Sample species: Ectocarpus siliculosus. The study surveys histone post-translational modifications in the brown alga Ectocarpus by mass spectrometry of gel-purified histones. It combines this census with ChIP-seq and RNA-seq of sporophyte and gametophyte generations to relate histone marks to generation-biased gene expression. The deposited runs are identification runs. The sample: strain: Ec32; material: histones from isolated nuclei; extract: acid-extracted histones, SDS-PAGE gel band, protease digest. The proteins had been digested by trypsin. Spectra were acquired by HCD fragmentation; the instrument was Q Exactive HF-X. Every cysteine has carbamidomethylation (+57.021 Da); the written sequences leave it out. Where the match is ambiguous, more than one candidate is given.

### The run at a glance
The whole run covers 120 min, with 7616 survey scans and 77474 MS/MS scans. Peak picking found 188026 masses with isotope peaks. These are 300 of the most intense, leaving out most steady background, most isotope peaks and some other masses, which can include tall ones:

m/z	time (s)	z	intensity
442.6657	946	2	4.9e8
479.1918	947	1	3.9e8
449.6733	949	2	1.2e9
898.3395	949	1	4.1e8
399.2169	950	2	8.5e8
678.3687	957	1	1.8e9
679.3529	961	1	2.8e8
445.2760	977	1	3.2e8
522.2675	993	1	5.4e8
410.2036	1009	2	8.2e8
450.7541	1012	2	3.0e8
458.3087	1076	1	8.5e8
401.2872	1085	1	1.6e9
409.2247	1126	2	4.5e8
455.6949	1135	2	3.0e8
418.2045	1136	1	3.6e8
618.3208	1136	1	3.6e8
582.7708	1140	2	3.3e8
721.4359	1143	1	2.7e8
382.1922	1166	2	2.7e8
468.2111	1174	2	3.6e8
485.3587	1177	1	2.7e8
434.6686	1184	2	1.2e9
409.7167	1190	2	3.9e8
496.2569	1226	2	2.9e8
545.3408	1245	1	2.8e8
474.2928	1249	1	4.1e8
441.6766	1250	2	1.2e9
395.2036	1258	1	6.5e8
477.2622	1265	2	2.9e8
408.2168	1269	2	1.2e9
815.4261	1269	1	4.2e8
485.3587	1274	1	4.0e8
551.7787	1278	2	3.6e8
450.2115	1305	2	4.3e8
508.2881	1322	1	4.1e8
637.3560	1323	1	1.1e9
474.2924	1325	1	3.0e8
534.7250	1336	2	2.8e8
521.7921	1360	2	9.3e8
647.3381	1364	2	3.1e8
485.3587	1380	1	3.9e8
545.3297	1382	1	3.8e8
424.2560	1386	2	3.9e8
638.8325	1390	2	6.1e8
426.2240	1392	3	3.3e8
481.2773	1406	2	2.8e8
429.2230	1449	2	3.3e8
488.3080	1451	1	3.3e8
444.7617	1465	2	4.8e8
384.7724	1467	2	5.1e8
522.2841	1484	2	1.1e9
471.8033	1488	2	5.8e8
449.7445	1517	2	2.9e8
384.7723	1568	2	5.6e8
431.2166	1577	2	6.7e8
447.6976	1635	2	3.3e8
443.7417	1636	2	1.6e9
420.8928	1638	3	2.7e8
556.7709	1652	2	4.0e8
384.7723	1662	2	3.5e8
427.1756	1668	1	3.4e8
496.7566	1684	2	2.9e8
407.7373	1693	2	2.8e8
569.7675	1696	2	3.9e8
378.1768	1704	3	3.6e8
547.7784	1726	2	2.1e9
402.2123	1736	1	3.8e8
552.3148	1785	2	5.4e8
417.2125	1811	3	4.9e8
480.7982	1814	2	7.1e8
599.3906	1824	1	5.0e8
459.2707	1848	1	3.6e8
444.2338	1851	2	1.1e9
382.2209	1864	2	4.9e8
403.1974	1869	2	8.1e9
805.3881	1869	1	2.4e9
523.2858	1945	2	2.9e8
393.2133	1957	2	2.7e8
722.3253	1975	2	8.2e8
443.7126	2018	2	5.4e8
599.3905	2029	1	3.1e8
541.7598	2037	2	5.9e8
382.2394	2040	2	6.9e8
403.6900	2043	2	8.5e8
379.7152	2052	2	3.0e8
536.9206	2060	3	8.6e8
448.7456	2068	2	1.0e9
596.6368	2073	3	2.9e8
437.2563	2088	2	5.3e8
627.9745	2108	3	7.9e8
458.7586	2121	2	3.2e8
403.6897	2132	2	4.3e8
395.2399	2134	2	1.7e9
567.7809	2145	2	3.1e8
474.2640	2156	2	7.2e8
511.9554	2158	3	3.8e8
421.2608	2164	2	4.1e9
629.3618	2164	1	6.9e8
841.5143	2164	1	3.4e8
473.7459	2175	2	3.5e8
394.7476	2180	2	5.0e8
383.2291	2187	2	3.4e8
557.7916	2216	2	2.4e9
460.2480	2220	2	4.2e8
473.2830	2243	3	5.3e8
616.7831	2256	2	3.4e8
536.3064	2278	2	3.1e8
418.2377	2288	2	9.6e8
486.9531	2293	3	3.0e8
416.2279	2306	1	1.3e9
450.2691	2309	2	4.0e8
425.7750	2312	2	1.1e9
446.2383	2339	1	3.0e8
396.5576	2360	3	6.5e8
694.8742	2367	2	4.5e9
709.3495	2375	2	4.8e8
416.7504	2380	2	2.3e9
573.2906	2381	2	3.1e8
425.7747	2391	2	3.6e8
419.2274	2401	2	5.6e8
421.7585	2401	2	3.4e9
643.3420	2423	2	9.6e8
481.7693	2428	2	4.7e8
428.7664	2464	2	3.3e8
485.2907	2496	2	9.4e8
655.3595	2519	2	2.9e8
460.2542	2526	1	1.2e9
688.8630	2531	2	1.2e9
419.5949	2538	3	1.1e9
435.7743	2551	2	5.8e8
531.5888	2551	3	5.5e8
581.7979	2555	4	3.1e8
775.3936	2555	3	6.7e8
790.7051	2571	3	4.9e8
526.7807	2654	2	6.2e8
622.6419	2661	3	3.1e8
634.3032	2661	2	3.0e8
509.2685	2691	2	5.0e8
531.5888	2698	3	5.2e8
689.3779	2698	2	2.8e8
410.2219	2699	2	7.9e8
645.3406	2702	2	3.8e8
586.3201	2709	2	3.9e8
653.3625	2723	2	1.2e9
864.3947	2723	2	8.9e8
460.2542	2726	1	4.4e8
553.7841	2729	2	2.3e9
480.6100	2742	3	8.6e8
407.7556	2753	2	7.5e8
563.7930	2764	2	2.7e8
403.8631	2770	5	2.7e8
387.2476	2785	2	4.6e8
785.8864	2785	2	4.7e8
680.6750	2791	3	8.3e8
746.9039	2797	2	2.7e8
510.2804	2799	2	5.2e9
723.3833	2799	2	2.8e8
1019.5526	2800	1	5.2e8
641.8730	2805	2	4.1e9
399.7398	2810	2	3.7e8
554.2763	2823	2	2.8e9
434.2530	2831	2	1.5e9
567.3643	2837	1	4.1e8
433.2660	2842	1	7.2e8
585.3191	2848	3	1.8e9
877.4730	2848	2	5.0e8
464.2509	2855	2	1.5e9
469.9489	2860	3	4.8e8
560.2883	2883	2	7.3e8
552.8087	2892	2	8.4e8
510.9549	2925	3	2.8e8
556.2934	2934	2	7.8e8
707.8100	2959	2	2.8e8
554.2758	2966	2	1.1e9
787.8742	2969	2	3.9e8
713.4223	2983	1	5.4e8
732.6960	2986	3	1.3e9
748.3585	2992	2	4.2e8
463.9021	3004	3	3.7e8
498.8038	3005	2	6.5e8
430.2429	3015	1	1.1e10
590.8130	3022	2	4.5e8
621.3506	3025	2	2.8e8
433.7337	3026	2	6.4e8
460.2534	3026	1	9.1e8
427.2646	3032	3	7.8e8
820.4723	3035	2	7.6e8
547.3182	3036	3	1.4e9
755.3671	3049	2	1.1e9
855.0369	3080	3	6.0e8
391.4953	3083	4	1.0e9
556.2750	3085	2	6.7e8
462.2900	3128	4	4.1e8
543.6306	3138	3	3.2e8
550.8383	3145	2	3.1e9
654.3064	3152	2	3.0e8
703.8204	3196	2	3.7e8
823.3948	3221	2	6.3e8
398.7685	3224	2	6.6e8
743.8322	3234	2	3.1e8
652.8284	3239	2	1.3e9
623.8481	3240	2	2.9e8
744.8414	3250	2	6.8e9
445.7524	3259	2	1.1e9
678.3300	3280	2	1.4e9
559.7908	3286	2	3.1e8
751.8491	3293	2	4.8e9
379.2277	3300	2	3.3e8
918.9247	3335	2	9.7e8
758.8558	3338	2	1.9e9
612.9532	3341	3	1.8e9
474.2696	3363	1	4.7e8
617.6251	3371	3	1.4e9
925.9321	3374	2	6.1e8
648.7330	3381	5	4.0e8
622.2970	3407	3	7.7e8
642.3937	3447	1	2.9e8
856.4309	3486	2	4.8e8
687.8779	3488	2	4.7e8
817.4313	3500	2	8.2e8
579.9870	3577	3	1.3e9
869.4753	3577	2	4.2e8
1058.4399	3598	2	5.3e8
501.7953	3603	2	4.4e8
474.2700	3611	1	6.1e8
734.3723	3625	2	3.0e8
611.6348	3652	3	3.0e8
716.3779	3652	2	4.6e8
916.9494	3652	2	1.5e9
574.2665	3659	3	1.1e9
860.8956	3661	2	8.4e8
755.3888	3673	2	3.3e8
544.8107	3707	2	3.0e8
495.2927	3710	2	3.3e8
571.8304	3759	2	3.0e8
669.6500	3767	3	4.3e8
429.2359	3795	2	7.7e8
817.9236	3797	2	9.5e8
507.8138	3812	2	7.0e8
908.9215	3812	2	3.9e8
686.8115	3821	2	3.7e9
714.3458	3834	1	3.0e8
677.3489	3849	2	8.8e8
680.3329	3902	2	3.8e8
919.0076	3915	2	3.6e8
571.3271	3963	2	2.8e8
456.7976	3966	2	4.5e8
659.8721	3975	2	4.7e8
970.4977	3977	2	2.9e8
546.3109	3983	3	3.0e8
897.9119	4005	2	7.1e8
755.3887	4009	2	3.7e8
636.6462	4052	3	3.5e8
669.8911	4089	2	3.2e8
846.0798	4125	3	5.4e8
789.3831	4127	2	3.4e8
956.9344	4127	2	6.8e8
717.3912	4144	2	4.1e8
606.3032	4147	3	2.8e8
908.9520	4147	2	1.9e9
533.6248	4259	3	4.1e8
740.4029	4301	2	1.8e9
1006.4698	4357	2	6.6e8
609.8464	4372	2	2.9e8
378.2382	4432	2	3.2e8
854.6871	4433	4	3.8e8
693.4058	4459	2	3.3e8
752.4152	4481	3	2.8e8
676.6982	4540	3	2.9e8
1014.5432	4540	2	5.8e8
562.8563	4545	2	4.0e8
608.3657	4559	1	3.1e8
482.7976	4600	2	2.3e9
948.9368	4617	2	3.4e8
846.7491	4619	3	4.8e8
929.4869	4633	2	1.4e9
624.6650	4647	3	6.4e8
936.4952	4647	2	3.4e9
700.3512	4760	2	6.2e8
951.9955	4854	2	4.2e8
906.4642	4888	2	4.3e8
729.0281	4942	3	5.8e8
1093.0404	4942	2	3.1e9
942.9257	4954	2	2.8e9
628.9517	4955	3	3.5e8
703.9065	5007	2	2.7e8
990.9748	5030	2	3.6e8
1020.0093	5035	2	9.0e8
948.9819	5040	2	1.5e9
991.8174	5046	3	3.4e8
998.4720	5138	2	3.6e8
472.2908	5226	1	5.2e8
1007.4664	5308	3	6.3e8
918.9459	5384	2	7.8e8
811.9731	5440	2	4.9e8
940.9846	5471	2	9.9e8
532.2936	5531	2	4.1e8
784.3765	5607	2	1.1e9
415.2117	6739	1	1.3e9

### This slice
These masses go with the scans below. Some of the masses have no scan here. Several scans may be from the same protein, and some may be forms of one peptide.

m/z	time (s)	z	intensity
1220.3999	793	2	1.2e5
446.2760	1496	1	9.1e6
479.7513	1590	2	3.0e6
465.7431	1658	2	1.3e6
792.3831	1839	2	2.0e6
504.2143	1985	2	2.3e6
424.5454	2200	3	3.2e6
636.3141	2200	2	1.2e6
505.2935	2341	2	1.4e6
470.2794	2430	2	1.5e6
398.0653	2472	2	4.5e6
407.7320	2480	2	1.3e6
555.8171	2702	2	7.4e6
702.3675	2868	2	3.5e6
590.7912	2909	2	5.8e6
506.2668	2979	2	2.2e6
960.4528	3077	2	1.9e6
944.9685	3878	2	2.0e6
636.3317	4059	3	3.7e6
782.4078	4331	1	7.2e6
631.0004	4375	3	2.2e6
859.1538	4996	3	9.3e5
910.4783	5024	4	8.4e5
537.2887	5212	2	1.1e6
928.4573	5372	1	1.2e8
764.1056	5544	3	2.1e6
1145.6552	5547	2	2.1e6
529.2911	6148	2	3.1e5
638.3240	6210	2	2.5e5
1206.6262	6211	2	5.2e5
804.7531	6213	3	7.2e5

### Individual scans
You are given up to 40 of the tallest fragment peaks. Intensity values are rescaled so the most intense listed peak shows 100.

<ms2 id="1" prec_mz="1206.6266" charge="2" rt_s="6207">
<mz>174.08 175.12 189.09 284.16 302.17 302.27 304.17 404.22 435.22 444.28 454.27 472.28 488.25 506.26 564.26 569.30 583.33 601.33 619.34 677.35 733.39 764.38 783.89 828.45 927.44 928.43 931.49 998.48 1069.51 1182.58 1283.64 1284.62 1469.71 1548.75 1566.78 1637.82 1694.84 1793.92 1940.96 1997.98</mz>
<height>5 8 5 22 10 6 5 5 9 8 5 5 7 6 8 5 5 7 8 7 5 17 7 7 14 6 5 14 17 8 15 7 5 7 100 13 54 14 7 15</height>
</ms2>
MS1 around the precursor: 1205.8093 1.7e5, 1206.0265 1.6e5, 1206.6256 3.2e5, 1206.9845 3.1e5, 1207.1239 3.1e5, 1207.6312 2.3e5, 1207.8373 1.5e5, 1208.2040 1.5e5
Top candidate: STLIGFVGAPWTLAAYSIEGGSSK (99%)
From: Uroporphyrinogen decarboxylase, chloroplast (UROD1, D7FQS7)
Annotated peaks: 1566.78 (y15), 1694.84 (y17), 284.16 (b3-18), 1069.51 (y11), 764.38 (y8), 1997.98 (y20), 1283.64 (y13), 998.48 (y10), 1793.92 (y18), 927.44 (y9), 1637.82 (y16), 302.17 (b3), 435.22 (y5), 619.34 (b6), 1182.58 (y12), 444.28 (a5), 564.26 (y6), 828.45 (b9-18), 783.89 (y15(2+)), 677.35 (y7), 601.33 (b6-18), 1940.96 (y19), 1548.75 (y15-18), 472.28 (b5), 189.09 (b2), 569.30 (int(PWTLA)), 454.27 (b5-18), 304.17 (int(GFV)), 1469.71 (y14)

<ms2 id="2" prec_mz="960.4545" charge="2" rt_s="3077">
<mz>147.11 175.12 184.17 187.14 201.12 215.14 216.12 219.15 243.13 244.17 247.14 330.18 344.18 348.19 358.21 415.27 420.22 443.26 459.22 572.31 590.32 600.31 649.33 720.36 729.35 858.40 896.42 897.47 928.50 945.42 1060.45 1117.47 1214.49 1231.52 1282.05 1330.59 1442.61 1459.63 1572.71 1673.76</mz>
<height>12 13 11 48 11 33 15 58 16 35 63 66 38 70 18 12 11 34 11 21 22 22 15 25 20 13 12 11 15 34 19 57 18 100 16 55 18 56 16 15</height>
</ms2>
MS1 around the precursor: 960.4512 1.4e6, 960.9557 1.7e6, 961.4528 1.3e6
Top candidate: FVTIEVNGDSEENQNPK (99%)
From: Nudix hydrolase domain-containing protein (Esi_0030_0080, D8LKH9)
Annotated peaks: 1231.52 (y11), 348.19 (b3), 330.18 (b3-18), 247.14 (b2), 219.15 (a2), 1117.47 (y10), 1459.63 (y13), 1330.59 (y12), 187.14 (int(TI-28)), 344.18 (int(TIE)), 244.17 (y2), 443.26 (b4-18), 945.42 (y8), 215.14 (int(TI)), 600.31 (y5), 590.32 (b5), 572.31 (b5-18), 729.35 (y6), 1060.45 (y9), 358.21 (y3), 1442.61 (y13-17), 1214.49 (y11-17), 243.13 (int(IE)), 1572.71 (y14), 1673.76 (y15), 858.40 (y7), 147.11 (y1), 201.12 (int(VT))

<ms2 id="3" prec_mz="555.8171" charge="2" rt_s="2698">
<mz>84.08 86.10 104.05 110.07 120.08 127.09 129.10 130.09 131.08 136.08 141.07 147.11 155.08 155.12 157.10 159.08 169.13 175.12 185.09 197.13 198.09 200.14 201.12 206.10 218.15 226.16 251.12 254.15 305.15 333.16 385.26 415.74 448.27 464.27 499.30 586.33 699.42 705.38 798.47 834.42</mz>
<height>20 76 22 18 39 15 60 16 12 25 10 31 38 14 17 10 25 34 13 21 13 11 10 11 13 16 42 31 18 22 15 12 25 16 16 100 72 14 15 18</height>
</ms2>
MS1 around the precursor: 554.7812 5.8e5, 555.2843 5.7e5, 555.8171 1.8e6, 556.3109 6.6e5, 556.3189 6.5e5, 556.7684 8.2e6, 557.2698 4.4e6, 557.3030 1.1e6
Top candidate: GTGPVISNPIR (99%)
From: Uroporphyrinogen decarboxylase, chloroplast (UROD1, D7FQS7)
Annotated peaks: 586.33 (y5), 86.10 (imm. L/I), 699.42 (y6), 175.12 (y1), 254.15 (int(GPV)), 448.27 (y8(2+)), 499.30 (y4), 385.26 (y3), 198.09 (b3-18), 131.08 (a2), 141.07 (b2-18), 159.08 (b2)

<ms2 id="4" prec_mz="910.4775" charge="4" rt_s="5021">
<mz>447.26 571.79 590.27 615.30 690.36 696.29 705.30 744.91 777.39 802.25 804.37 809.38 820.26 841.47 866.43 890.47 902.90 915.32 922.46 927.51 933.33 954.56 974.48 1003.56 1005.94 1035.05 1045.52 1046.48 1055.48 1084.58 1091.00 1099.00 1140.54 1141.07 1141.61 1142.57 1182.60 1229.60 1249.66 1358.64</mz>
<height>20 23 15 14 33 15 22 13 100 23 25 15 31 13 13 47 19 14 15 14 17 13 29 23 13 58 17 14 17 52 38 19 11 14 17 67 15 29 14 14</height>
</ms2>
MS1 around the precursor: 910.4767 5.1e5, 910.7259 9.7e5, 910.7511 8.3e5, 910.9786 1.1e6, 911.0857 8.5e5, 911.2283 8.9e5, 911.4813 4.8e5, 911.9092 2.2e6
Top candidate: KEDEILLISQYRPPVASEVIESPAGLVDAGEDAK (90%)
From: Nudix hydrolase domain-containing protein (Esi_0030_0080, D8LKH9)
Annotated peaks: 777.39 (y16-17(2+)), 1142.57 (y12), 1035.05 (b18(2+)), 1084.58 (b19(2+)), 1229.60 (y13), 974.48 (y10), 804.37 (y8), 571.79 (y12(2+)), 705.30 (y7), 1045.52 (y11), 590.27 (y6), 1358.64 (y14), 615.30 (b5), 954.56 (b8), 744.91 (b12(2+)), 841.47 (b7)

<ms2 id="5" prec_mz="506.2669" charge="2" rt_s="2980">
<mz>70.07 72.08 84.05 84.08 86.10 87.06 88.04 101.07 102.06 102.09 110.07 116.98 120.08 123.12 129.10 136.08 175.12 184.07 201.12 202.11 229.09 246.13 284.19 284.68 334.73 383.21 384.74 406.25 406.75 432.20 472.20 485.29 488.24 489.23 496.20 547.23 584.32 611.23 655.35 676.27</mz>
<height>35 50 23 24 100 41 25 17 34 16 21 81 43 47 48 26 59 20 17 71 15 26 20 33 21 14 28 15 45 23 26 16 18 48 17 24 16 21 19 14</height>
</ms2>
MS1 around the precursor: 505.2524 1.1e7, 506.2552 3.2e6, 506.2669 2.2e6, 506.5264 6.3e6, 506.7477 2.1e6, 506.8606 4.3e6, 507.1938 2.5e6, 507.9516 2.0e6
Top candidate: LDQAYVFR (90%)
From: Uncharacterized protein (Esi_0020_0129, D8LHY2)
Annotated peaks: 86.10 (imm. L/I), 175.12 (y1), 72.08 (imm. V), 120.08 (imm. F), 136.08 (imm. Y), 88.04 (imm. D), 84.05 (imm. Q-17), 655.35 (y5), 201.12 (a2), 101.07 (imm. Q), 584.32 (y4)

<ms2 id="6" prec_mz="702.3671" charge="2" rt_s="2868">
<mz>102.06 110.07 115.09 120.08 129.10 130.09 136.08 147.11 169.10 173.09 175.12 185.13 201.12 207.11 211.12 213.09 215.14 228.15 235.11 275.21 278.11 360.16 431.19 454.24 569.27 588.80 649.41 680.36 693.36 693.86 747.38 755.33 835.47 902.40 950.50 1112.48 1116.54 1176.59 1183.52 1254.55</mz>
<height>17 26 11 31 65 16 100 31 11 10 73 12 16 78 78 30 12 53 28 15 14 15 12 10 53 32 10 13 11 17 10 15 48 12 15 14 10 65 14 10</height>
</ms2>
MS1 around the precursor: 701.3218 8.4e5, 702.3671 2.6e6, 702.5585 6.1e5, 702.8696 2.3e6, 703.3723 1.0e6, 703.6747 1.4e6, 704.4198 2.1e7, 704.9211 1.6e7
Top candidate: ARPEDGEFITLR (99%)
From: Nudix hydrolase domain-containing protein (Esi_0030_0080, D8LKH9)
Annotated peaks: 211.12 (b2-17), 175.12 (y1), 1176.59 (y10), 569.27 (b5), 228.15 (b2), 835.47 (y7), 588.80 (y10(2+)), 120.08 (imm. F), 102.06 (imm. E), 693.86 (precursor-17(2+)), 950.50 (y8), 755.33 (b7), 215.14 (int(IT)), 902.40 (b8), 693.36 (precursor-18(2+)), 1116.54 (b10), 649.41 (y5), 454.24 (b4)

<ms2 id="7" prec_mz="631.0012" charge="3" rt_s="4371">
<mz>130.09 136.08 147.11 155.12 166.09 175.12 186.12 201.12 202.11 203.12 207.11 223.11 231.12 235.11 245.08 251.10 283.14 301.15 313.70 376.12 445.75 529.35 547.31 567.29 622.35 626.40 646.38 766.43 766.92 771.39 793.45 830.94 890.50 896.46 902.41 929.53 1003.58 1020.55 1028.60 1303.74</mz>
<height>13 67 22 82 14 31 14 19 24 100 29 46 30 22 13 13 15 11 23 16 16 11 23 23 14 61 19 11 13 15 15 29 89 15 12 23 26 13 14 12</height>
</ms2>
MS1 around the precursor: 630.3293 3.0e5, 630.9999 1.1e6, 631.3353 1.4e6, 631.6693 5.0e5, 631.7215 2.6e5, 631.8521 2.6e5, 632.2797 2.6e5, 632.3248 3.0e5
Top candidate: VMEDIDGKLPFVGETLK (99%)
From: Uroporphyrinogen decarboxylase, chloroplast (UROD1, D7FQS7)
Annotated peaks: 203.12 (a2), 890.50 (y8), 231.12 (b2), 830.94 (y15(2+)), 1003.58 (y9), 547.31 (y5), 147.11 (y1), 646.38 (y6), 445.75 (y8(2+)), 376.12 (int(MED)), 896.46 (y16(2+)), 793.45 (y7), 130.09 (y1-17), 301.15 (int(DGK))

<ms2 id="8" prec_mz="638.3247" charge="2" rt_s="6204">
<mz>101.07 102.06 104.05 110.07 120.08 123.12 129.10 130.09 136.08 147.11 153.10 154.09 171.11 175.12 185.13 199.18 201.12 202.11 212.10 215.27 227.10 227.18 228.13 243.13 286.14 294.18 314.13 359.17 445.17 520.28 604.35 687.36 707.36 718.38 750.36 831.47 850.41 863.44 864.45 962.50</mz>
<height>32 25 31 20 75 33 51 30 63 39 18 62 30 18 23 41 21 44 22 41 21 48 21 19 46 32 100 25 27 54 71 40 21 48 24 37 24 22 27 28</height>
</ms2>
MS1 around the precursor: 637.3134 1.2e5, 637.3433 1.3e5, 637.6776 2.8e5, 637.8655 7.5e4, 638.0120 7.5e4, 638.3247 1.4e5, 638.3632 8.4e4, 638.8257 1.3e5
Top candidate: unassigned

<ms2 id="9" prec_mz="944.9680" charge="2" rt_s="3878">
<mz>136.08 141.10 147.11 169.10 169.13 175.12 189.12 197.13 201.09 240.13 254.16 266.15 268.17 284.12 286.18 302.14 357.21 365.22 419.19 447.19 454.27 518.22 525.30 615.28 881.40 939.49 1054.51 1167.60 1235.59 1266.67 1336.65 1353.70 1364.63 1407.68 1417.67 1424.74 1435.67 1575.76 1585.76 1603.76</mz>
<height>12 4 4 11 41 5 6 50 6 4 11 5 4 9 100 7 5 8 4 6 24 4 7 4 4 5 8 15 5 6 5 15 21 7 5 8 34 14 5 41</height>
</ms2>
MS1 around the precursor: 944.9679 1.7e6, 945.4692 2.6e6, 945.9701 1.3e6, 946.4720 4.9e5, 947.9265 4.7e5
Top candidate: EATYASVLDREEAPAPVA (99%)
From: Uroporphyrinogen decarboxylase, chloroplast (UROD1, D7FQS7)
Annotated peaks: 286.18 (y3), 197.13 (int(PV)), 1603.76 (b15), 169.13 (int(PV-28)), 1435.67 (b13), 454.27 (y5), 1364.63 (b12), 1167.60 (y11), 1353.70 (y13), 1575.76 (a15), 136.08 (imm. Y), 169.10 (int(AP)), 284.12 (b3-18), 1054.51 (y10), 365.22 (int(PAPV)), 1424.74 (y14), 525.30 (y6), 302.14 (b3), 1407.68 (a13), 201.09 (b2), 189.12 (y2), 447.19 (b4-18), 1266.67 (y12), 1235.59 (b11), 266.15 (int(PAP)), 1417.67 (b13-18), 1585.76 (b15-18), 357.21 (y4), 939.49 (y9), 518.22 (b5-18), 240.13 (int(APA)), 141.10 (int(AP-28)), 268.17 (y3-18)

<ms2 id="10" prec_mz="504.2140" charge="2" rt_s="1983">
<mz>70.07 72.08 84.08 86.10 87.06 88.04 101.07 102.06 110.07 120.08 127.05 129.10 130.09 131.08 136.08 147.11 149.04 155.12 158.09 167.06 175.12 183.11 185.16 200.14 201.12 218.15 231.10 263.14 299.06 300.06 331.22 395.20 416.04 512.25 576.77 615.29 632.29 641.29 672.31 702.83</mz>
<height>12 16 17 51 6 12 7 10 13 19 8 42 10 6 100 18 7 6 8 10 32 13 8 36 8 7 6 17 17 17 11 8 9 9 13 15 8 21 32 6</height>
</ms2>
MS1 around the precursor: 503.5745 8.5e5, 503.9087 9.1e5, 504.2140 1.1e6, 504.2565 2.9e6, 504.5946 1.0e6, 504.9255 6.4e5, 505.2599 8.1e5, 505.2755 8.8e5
Top candidate: GDYGGYYGR (99%)
From: WW domain-containing protein (Esi_0028_0024, D8LJY1)
Annotated peaks: 136.08 (imm. Y), 175.12 (y1), 672.31 (y6), 615.29 (y5), 88.04 (imm. D), 158.09 (y1-17), 395.20 (y3)

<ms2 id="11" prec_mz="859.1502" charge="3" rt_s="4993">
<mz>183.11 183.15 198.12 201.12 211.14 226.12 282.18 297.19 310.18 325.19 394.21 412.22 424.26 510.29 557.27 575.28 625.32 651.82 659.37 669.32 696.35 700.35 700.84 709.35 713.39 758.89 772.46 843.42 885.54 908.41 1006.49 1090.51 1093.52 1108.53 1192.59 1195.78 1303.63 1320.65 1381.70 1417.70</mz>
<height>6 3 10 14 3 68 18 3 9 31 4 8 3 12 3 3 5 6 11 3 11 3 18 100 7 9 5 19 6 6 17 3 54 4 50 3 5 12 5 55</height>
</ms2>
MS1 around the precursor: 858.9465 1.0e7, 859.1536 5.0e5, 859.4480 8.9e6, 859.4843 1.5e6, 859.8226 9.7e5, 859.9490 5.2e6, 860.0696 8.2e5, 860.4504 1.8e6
Top candidate: ERLGASVPVSGNVDPLVLLGPTSGIK (60%)
From: Uroporphyrinogen decarboxylase, chloroplast (UROD1, D7FQS7), if the peptide is right
Annotated peaks: 659.37 (y7), 713.39 (b7), 885.54 (y9), 1381.70 (b14), 772.46 (y8)
Likely interfering peptide: LSVPQVSYFADSLYK, charge 2, m/z 858.95; its peaks: 201.12 (b2), 310.18 (y2), 510.29 (y4), 625.32 (y5), 696.35 (y6), 843.42 (y7), 1006.49 (y8), 1093.52 (y9), 1192.59 (y10), 1320.65 (y11), 1417.70 (y12)

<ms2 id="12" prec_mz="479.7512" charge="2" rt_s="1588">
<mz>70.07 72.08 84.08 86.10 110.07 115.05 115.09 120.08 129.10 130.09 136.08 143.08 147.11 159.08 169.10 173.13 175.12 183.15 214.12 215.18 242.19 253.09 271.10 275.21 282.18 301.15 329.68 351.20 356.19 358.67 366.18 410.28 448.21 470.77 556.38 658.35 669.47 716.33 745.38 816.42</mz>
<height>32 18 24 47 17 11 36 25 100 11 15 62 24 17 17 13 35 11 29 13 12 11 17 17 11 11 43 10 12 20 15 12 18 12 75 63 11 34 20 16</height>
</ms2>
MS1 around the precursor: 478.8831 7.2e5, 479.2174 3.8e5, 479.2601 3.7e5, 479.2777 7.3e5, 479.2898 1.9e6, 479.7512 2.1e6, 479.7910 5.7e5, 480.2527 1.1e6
Top candidate: AAASPLSGER (99%)
From: WW domain-containing protein (Esi_0028_0024, D8LJY1)
Annotated peaks: 658.35 (y6), 143.08 (b2), 86.10 (imm. L/I), 329.68 (y6(2+)), 115.09 (a2), 175.12 (y1), 70.07 (imm. P), 214.12 (b3), 745.38 (y7), 448.21 (y4), 159.08 (int(AS)), 816.42 (y8), 301.15 (b4)

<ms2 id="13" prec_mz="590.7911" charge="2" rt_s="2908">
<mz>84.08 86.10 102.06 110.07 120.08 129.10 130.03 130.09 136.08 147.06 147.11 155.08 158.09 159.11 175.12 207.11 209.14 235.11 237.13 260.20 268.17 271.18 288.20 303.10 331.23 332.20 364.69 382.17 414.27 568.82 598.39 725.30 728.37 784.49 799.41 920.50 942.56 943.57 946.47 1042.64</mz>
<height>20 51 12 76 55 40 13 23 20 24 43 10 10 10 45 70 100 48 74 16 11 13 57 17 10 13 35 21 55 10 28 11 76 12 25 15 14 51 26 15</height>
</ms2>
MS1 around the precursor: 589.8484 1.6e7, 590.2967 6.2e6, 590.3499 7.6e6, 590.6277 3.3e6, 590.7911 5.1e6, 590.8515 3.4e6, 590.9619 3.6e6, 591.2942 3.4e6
Top candidate: SFFAPNENVR (90%)
From: Uncharacterized protein (Esi_0096_0014, D7G979)
Annotated peaks: 728.37 (y6), 207.11 (a2), 120.08 (imm. F), 235.11 (b2), 175.12 (y1), 364.69 (y6(2+)), 946.47 (y8), 799.41 (y7), 382.17 (b3), 102.06 (imm. E), 158.09 (y1-17)

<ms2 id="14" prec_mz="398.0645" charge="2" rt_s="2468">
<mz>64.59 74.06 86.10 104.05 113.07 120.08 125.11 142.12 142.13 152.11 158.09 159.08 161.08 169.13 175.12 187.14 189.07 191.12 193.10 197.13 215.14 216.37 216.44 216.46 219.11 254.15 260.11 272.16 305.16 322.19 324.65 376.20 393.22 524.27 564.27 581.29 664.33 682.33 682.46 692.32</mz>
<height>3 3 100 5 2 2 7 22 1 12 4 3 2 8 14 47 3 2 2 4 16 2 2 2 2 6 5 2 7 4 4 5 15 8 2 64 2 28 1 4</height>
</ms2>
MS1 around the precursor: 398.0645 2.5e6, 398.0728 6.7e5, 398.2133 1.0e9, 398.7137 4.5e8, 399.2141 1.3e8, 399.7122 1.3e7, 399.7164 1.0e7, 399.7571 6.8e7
Top candidate: no peptide assigned

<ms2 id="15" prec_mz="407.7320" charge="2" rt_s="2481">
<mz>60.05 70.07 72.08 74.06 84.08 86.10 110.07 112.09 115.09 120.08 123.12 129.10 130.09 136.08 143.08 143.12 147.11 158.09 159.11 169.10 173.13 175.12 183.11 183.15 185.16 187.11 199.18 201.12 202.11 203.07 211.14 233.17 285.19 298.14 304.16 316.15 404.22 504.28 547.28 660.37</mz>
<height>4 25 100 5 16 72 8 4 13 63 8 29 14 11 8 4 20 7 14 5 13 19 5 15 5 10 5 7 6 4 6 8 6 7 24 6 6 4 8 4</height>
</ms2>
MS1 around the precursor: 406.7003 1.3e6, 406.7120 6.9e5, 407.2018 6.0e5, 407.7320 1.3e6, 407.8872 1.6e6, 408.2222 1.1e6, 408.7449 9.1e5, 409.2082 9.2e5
Top candidate: VSGWLPR (35%)
From: Uncharacterized protein (Esi_0038_0145, D8LM24), if the peptide is right
Annotated peaks: 72.08 (imm. V), 86.10 (imm. L/I), 70.07 (imm. P), 175.12 (y1), 183.15 (int(LP-28)), 159.11 (a2), 187.11 (b2), 158.09 (y1-17), 211.14 (int(LP)), 169.10 (b2-18), 60.05 (imm. S), 112.09 (imm. R-17)

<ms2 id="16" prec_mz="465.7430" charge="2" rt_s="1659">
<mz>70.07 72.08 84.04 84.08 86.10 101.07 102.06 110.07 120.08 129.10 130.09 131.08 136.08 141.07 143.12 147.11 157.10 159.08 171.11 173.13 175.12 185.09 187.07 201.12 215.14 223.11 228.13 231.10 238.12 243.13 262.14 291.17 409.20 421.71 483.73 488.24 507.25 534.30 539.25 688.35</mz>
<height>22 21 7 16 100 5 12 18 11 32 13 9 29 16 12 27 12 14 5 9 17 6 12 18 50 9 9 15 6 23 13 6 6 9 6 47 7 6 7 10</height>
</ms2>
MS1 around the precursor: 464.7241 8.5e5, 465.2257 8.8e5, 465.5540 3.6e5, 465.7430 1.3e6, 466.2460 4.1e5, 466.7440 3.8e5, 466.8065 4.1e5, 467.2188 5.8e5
Top candidate: LETVPEDK (98%)
From: Uncharacterized protein (Esi_0020_0129, D8LHY2)
Annotated peaks: 86.10 (imm. L/I), 215.14 (a2), 488.24 (y4), 129.10 (y1-18), 147.11 (y1), 243.13 (b2), 70.07 (imm. P), 72.08 (imm. V), 201.12 (int(TV)), 84.08 (imm. K-17), 231.10 (int(ET)), 130.09 (y1-17), 262.14 (y2), 102.06 (imm. E), 688.35 (y6), 173.13 (int(TV-28)), 84.04 (imm. E-18), 409.20 (y7(2+))

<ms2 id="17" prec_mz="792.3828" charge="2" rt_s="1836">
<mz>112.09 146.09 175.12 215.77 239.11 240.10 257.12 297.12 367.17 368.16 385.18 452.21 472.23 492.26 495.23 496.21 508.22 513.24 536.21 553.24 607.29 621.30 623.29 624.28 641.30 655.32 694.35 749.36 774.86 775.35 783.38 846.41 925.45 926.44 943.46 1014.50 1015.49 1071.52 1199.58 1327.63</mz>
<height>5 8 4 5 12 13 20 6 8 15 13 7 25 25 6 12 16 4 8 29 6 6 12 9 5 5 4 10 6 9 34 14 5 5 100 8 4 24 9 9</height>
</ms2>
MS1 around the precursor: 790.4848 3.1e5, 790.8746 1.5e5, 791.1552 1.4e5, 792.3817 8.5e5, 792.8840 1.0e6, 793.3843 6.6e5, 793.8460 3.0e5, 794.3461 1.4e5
Top candidate: QQQQGAPPGAEPYGR (99%)
From: WW domain-containing protein (Esi_0028_0024, D8LJY1)
Annotated peaks: 943.46 (y9), 783.38 (precursor-18(2+)), 553.24 (b5-17), 492.26 (y4), 472.23 (y9(2+)), 1071.52 (y11), 257.12 (b2), 368.16 (b3-17), 846.41 (y8), 240.10 (b2-17), 385.18 (b3), 239.11 (b2-18), 496.21 (b4-17), 623.29 (b6-18), 749.36 (y7), 1327.63 (y13), 1199.58 (y12), 624.28 (b6-17), 367.17 (b3-18), 1014.50 (y10), 452.21 (int(PPGAE)), 495.23 (b4-18), 621.30 (y5), 641.30 (b6), 925.45 (y9-18), 926.44 (y9-17), 112.09 (imm. R-17), 655.32 (y13-18(2+)), 513.24 (b4), 175.12 (y1)

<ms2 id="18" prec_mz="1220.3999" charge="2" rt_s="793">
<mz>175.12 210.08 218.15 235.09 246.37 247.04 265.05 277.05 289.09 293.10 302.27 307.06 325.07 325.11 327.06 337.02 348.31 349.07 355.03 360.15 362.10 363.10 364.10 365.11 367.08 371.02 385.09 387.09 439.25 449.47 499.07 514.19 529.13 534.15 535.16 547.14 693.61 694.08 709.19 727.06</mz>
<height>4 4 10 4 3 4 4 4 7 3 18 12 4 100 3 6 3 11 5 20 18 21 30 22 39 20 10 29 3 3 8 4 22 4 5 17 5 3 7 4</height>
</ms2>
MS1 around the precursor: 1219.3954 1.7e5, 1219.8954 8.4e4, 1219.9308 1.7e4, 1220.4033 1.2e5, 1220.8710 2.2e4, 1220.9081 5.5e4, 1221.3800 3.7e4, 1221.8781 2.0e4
Top candidate: unidentified

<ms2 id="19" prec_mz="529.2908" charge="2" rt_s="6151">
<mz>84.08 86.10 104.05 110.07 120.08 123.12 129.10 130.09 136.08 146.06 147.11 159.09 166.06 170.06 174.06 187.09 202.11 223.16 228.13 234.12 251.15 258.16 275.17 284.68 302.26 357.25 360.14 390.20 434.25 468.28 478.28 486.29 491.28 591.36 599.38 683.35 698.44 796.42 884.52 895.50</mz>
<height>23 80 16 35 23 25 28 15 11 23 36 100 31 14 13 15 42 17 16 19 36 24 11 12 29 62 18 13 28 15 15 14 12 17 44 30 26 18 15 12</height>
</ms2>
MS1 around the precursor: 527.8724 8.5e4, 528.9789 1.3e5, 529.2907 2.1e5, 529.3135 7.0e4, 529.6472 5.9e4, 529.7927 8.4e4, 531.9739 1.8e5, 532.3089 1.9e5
Top candidate: [Acetyl]-MWVIEPIK (99%)
From: Uncharacterized protein (Esi_0142_0053, D7FK96)
Annotated peaks: 159.09 (imm. W), 86.10 (imm. L/I), 357.25 (y3), 599.38 (y5), 147.11 (y1), 129.10 (y1-18), 434.25 (y7-17(2+)), 698.44 (y6), 146.06 (a1), 84.08 (imm. K-17), 360.14 (b2), 104.05 (imm. M), 468.28 (y4-18), 884.52 (y7), 130.09 (y1-17), 486.29 (y4), 174.06 (b1)

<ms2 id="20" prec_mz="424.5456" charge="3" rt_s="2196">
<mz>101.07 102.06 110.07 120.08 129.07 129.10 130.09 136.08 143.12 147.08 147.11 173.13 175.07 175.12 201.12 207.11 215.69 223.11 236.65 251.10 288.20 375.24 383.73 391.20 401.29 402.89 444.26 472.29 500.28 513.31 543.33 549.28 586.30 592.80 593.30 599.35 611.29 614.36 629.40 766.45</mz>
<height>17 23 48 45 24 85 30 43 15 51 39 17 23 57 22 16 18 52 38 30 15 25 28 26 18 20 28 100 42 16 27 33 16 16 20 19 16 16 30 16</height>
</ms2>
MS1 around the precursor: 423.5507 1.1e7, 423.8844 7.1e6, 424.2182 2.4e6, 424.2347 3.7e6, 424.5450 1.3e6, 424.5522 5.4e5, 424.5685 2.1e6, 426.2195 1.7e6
Top candidate: SSSDEHDILLR (99%)
From: Uroporphyrinogen decarboxylase, chloroplast (UROD1, D7FQS7)
Annotated peaks: 175.12 (y1), 147.08 (a2), 110.07 (imm. H), 549.28 (y9(2+)), 629.40 (y5), 383.73 (y6(2+)), 175.07 (b2), 102.06 (imm. E), 401.29 (y3), 766.45 (y6), 592.80 (y10(2+)), 288.20 (y2)

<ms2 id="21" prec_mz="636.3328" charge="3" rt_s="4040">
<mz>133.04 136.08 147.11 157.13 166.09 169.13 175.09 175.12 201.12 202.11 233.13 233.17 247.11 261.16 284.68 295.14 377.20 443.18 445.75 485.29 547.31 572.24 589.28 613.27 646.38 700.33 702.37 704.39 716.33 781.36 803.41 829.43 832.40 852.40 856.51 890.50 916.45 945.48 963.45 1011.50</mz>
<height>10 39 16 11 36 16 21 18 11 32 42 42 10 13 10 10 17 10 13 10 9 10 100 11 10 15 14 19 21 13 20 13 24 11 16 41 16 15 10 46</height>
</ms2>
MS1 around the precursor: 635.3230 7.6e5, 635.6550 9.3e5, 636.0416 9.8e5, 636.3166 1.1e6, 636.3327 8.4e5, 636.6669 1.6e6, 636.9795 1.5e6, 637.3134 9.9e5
Compared with scan 7, the neutral mass is about 15.99 Da heavier. Shared peaks include scan 7's y1, y5, y6, y8 and y8(2+). Moved by the same mass: that scan's b2 to 247.11.
Top candidate: VM[Oxidation]EDIDGKLPFVGETLK (90%)
From: Uroporphyrinogen decarboxylase, chloroplast (UROD1, D7FQS7)
Annotated peaks: 890.50 (y8), 147.11 (y1), 445.75 (y8(2+)), 247.11 (b2), 646.38 (y6), 547.31 (y5)
Likely interfering peptide: LFTFHADICTLPDTEK, charge 3, m/z 636.65; its peaks: 261.16 (b2), 377.20 (y3), 589.28 (y5), 702.37 (y6), 803.41 (y7), 832.40 (b7), 945.48 (b8), 963.45 (y8)

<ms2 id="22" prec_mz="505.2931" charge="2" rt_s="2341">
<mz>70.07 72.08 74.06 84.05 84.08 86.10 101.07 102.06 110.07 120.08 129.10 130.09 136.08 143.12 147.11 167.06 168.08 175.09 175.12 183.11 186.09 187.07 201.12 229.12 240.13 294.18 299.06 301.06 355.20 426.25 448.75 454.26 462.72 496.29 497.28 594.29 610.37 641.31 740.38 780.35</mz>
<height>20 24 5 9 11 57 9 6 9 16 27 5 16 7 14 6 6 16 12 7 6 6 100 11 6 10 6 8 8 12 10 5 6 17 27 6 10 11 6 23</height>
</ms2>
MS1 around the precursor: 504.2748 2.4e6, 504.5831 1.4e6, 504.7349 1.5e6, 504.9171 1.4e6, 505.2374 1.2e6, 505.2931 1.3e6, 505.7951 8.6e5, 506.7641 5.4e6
Top candidate: QGTLIAGPPR (99%)
From: Uncharacterized protein (Esi_0020_0129, D8LHY2)
Annotated peaks: 86.10 (imm. L/I), 497.28 (y5), 70.07 (imm. P), 496.29 (precursor-18(2+)), 175.12 (y1), 426.25 (y4), 610.37 (y6), 101.07 (a1), 84.05 (imm. Q-17), 186.09 (b2), 168.08 (b2-18), 74.06 (imm. T)

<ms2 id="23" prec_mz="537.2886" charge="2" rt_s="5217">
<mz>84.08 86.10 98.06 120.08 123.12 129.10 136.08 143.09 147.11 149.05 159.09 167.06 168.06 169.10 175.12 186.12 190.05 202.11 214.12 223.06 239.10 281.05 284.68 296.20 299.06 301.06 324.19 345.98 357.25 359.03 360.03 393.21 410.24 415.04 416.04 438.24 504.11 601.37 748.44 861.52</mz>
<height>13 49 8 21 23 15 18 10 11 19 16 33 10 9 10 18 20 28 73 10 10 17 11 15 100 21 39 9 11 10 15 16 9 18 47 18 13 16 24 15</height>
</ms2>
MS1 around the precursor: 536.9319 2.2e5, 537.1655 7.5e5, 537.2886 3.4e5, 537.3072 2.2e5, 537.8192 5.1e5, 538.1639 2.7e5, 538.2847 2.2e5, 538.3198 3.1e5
Compared with scan 19, this peptide measures about 16.00 Da heavier. Shared peaks include scan 19's y1 and y3. Shifted by that mass: that scan's b1 to 190.05.
Top candidate: [Acetyl]-M[Oxidation]WVIEPIK (90%)
From: Uncharacterized protein (Esi_0142_0053, D7FK96)
Annotated peaks: 86.10 (imm. L/I), 190.05 (b1), 159.09 (imm. W), 129.10 (y1-18), 84.08 (imm. K-17), 357.25 (y3), 147.11 (y1)

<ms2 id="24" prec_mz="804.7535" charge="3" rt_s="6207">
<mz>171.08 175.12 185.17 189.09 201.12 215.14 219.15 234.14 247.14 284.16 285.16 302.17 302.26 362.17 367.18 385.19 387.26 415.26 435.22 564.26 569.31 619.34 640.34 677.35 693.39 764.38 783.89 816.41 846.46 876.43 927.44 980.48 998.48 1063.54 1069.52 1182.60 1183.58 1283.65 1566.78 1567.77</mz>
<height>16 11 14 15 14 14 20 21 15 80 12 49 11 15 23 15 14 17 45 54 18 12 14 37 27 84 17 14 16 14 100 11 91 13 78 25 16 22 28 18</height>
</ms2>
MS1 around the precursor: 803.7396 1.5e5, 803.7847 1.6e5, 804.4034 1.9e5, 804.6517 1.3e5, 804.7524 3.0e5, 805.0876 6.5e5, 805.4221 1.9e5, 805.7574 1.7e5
Same neutral mass as scan 1, in a different charge state and at about the same time. Recurring here: that scan's y8, y9, y10, y11, y12, y13, y15 and y15(2+).
Top candidate: STLIGFVGAPWTLAAYSIEGGSSK (99%)
From: Uroporphyrinogen decarboxylase, chloroplast (UROD1, D7FQS7)
Annotated peaks: 927.44 (y9), 998.48 (y10), 764.38 (y8), 284.16 (b3-18), 1069.52 (y11), 564.26 (y6), 302.17 (b3), 435.22 (y5), 677.35 (y7), 1566.78 (y15), 1182.60 (y12), 367.18 (int(PWT-18)), 1283.65 (y13), 234.14 (y2), 219.15 (int(FV-28)), 569.31 (int(PWTLA)), 783.89 (y15(2+)), 415.26 (b4), 171.08 (b2-18), 385.19 (int(PWT)), 247.14 (int(FV)), 189.09 (b2), 201.12 (int(SI)), 215.14 (int(TL)), 387.26 (a4), 619.34 (b6), 980.48 (y10-18)

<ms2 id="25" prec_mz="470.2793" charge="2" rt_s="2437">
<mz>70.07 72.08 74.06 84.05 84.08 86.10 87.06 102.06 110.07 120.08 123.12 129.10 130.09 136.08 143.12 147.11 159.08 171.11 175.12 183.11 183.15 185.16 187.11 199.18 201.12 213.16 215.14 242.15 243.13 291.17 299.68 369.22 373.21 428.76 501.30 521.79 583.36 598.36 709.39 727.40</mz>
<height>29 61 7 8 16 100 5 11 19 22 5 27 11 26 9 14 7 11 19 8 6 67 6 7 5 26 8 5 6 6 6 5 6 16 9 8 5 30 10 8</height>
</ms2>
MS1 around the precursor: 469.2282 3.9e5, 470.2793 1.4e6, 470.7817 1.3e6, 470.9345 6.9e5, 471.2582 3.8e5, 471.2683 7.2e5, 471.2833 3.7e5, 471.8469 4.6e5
Top candidate: VIEPPLGSK (99%)
From: Uncharacterized protein (Esi_0162_0027, D7FLY5)
Annotated peaks: 86.10 (imm. L/I), 185.16 (a2), 72.08 (imm. V), 598.36 (y6), 70.07 (imm. P), 129.10 (y1-18), 213.16 (b2), 84.08 (imm. K-17), 147.11 (y1), 130.09 (y1-17), 171.11 (int(LG)), 102.06 (imm. E), 709.39 (y7-18), 143.12 (int(LG-28)), 501.30 (y5), 215.14 (int(IE-28)), 727.40 (y7), 84.05 (imm. E-18), 243.13 (int(IE)), 299.68 (y6(2+)), 291.17 (y3), 242.15 (y5-18(2+))

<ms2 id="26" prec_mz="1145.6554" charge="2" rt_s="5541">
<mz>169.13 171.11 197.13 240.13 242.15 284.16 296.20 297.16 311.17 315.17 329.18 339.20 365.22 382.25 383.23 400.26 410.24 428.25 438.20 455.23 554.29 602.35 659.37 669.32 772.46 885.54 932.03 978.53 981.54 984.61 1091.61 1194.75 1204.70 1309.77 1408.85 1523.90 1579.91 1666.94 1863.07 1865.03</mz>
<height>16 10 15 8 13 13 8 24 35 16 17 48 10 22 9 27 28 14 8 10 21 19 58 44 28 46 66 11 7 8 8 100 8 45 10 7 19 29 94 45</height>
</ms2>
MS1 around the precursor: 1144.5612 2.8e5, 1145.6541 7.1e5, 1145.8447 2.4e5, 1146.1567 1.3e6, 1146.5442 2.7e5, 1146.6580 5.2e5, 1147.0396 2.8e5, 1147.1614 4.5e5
Top candidate: LGASVPVSGNVDPLVLLGPTSGIK (99%)
From: Uroporphyrinogen decarboxylase, chloroplast (UROD1, D7FQS7)
Annotated peaks: 1194.75 (y12), 1863.07 (y19), 932.03 (y19(2+)), 659.37 (y7), 885.54 (y9), 1309.77 (y13), 311.17 (b4-18), 1666.94 (y17), 772.46 (y8), 410.24 (b5-18), 400.26 (a5), 554.29 (int(PVSGNV)), 602.35 (y6), 1579.91 (y16), 329.18 (b4), 169.13 (int(VP-28)), 315.17 (int(GASV)), 197.13 (int(VP)), 428.25 (b5), 242.15 (b3), 284.16 (int(SVP)), 171.11 (b2), 1408.85 (y14), 455.23 (int(PVSGN)), 383.23 (int(SVPV)), 984.61 (y10), 296.20 (int(VPV)), 981.54 (b11)

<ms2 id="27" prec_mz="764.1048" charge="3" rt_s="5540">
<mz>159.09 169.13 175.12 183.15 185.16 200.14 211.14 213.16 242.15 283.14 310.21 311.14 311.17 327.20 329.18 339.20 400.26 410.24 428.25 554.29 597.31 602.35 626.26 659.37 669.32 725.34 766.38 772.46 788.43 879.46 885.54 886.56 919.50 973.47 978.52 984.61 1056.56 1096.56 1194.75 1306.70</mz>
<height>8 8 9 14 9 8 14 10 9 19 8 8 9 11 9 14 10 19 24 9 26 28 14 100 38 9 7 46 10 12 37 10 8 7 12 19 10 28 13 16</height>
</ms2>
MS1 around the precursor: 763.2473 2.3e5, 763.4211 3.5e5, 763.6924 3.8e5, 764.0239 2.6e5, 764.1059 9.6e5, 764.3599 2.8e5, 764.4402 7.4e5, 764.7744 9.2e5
The same neutral mass as scan 26, at another charge and at about the same time. Recurring here: that scan's b4, b5, y6, y7, y8, y9, y10 and y12.
Top candidate: LGASVPVSGNVDPLVLLGPTSGIK (90%)
From: Uroporphyrinogen decarboxylase, chloroplast (UROD1, D7FQS7)
Annotated peaks: 659.37 (y7), 772.46 (y8), 885.54 (y9), 602.35 (y6), 1096.56 (b12), 428.25 (b5), 410.24 (b5-18), 984.61 (y10), 1306.70 (b14), 183.15 (int(PL-28)), 211.14 (int(PL)), 1194.75 (y12), 213.16 (int(LV)), 400.26 (a5), 311.17 (b4-18), 242.15 (b3), 185.16 (int(LV-28)), 554.29 (int(PVSGNV)), 329.18 (b4), 310.21 (int(PLV))

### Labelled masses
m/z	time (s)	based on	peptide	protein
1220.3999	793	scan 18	unknown	-
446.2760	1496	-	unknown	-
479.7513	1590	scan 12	AAASPLSGER	WW domain-containing protein (D8LJY1)
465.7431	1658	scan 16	LETVPEDK	Uncharacterized protein (D8LHY2)
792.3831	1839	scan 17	QQQQGAPPGAEPYGR	WW domain-containing protein (D8LJY1)
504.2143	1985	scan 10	GDYGGYYGR	WW domain-containing protein (D8LJY1)
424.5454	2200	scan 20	SSSDEHDILLR	UROD1
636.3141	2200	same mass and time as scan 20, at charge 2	SSSDEHDILLR	UROD1
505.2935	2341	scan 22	QGTLIAGPPR	Uncharacterized protein (D8LHY2)
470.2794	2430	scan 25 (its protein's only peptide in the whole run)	VIEPPLGSK	Uncharacterized protein (D7FLY5) (rests on one peptide)
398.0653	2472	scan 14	unknown	-
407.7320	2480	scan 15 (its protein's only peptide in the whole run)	VSGWLPR (only a guess)	Uncharacterized protein (D8LM24), if the peptide is right (rests on one peptide)
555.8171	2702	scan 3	GTGPVISNPIR	UROD1
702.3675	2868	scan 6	ARPEDGEFITLR	Nudix hydrolase domain-containing protein (D8LKH9)
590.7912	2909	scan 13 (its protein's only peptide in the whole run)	SFFAPNENVR	Uncharacterized protein (D7G979) (rests on one peptide)
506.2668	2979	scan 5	LDQAYVFR	Uncharacterized protein (D8LHY2)
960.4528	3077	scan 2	FVTIEVNGDSEENQNPK	Nudix hydrolase domain-containing protein (D8LKH9)
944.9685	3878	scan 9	EATYASVLDREEAPAPVA	UROD1
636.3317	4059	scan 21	VM[Oxidation]EDIDGKLPFVGETLK	UROD1
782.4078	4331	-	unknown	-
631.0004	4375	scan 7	VMEDIDGKLPFVGETLK	UROD1
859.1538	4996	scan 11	ERLGASVPVSGNVDPLVLLGPTSGIK (uncertain)	UROD1, if the peptide is right
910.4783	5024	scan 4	KEDEILLISQYRPPVASEVIESPAGLVDAGEDAK	Nudix hydrolase domain-containing protein (D8LKH9)
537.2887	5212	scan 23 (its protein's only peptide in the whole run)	[Acetyl]-M[Oxidation]WVIEPIK	Uncharacterized protein (D7FK96) (rests on one peptide)
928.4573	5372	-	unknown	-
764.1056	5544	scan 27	LGASVPVSGNVDPLVLLGPTSGIK	UROD1
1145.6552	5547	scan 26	LGASVPVSGNVDPLVLLGPTSGIK	UROD1
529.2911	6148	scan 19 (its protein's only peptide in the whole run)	[Acetyl]-MWVIEPIK	Uncharacterized protein (D7FK96) (rests on one peptide)
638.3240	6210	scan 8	unknown	-
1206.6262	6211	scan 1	STLIGFVGAPWTLAAYSIEGGSSK	UROD1
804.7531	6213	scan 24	STLIGFVGAPWTLAAYSIEGGSSK	UROD1

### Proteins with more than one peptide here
- Scans 1, 3, 7, 9, 20, 21, 24, 26 and 27: 6 peptides of Uroporphyrinogen decarboxylase, chloroplast (UROD1, D7FQS7). These scans cover residues 77-87, 134-144, 154-170, 180-203, 321-344 and 385-402 of its 402 residues. Scan 11 may belong here too.
- Scans 2, 4 and 6: 3 peptides of Nudix hydrolase domain-containing protein (Esi_0030_0080, D8LKH9). These scans cover residues 68-101 and 138-166 of its 246 residues.
- Scans 5, 16 and 22: 3 peptides of Uncharacterized protein (Esi_0020_0129, D8LHY2). These scans cover residues 114-139 of its 411 residues.
- Scans 10, 12 and 17: 3 peptides of WW domain-containing protein (Esi_0028_0024, D8LJY1). These scans cover residues 252-261, 362-376 and 496-504 of its 716 residues.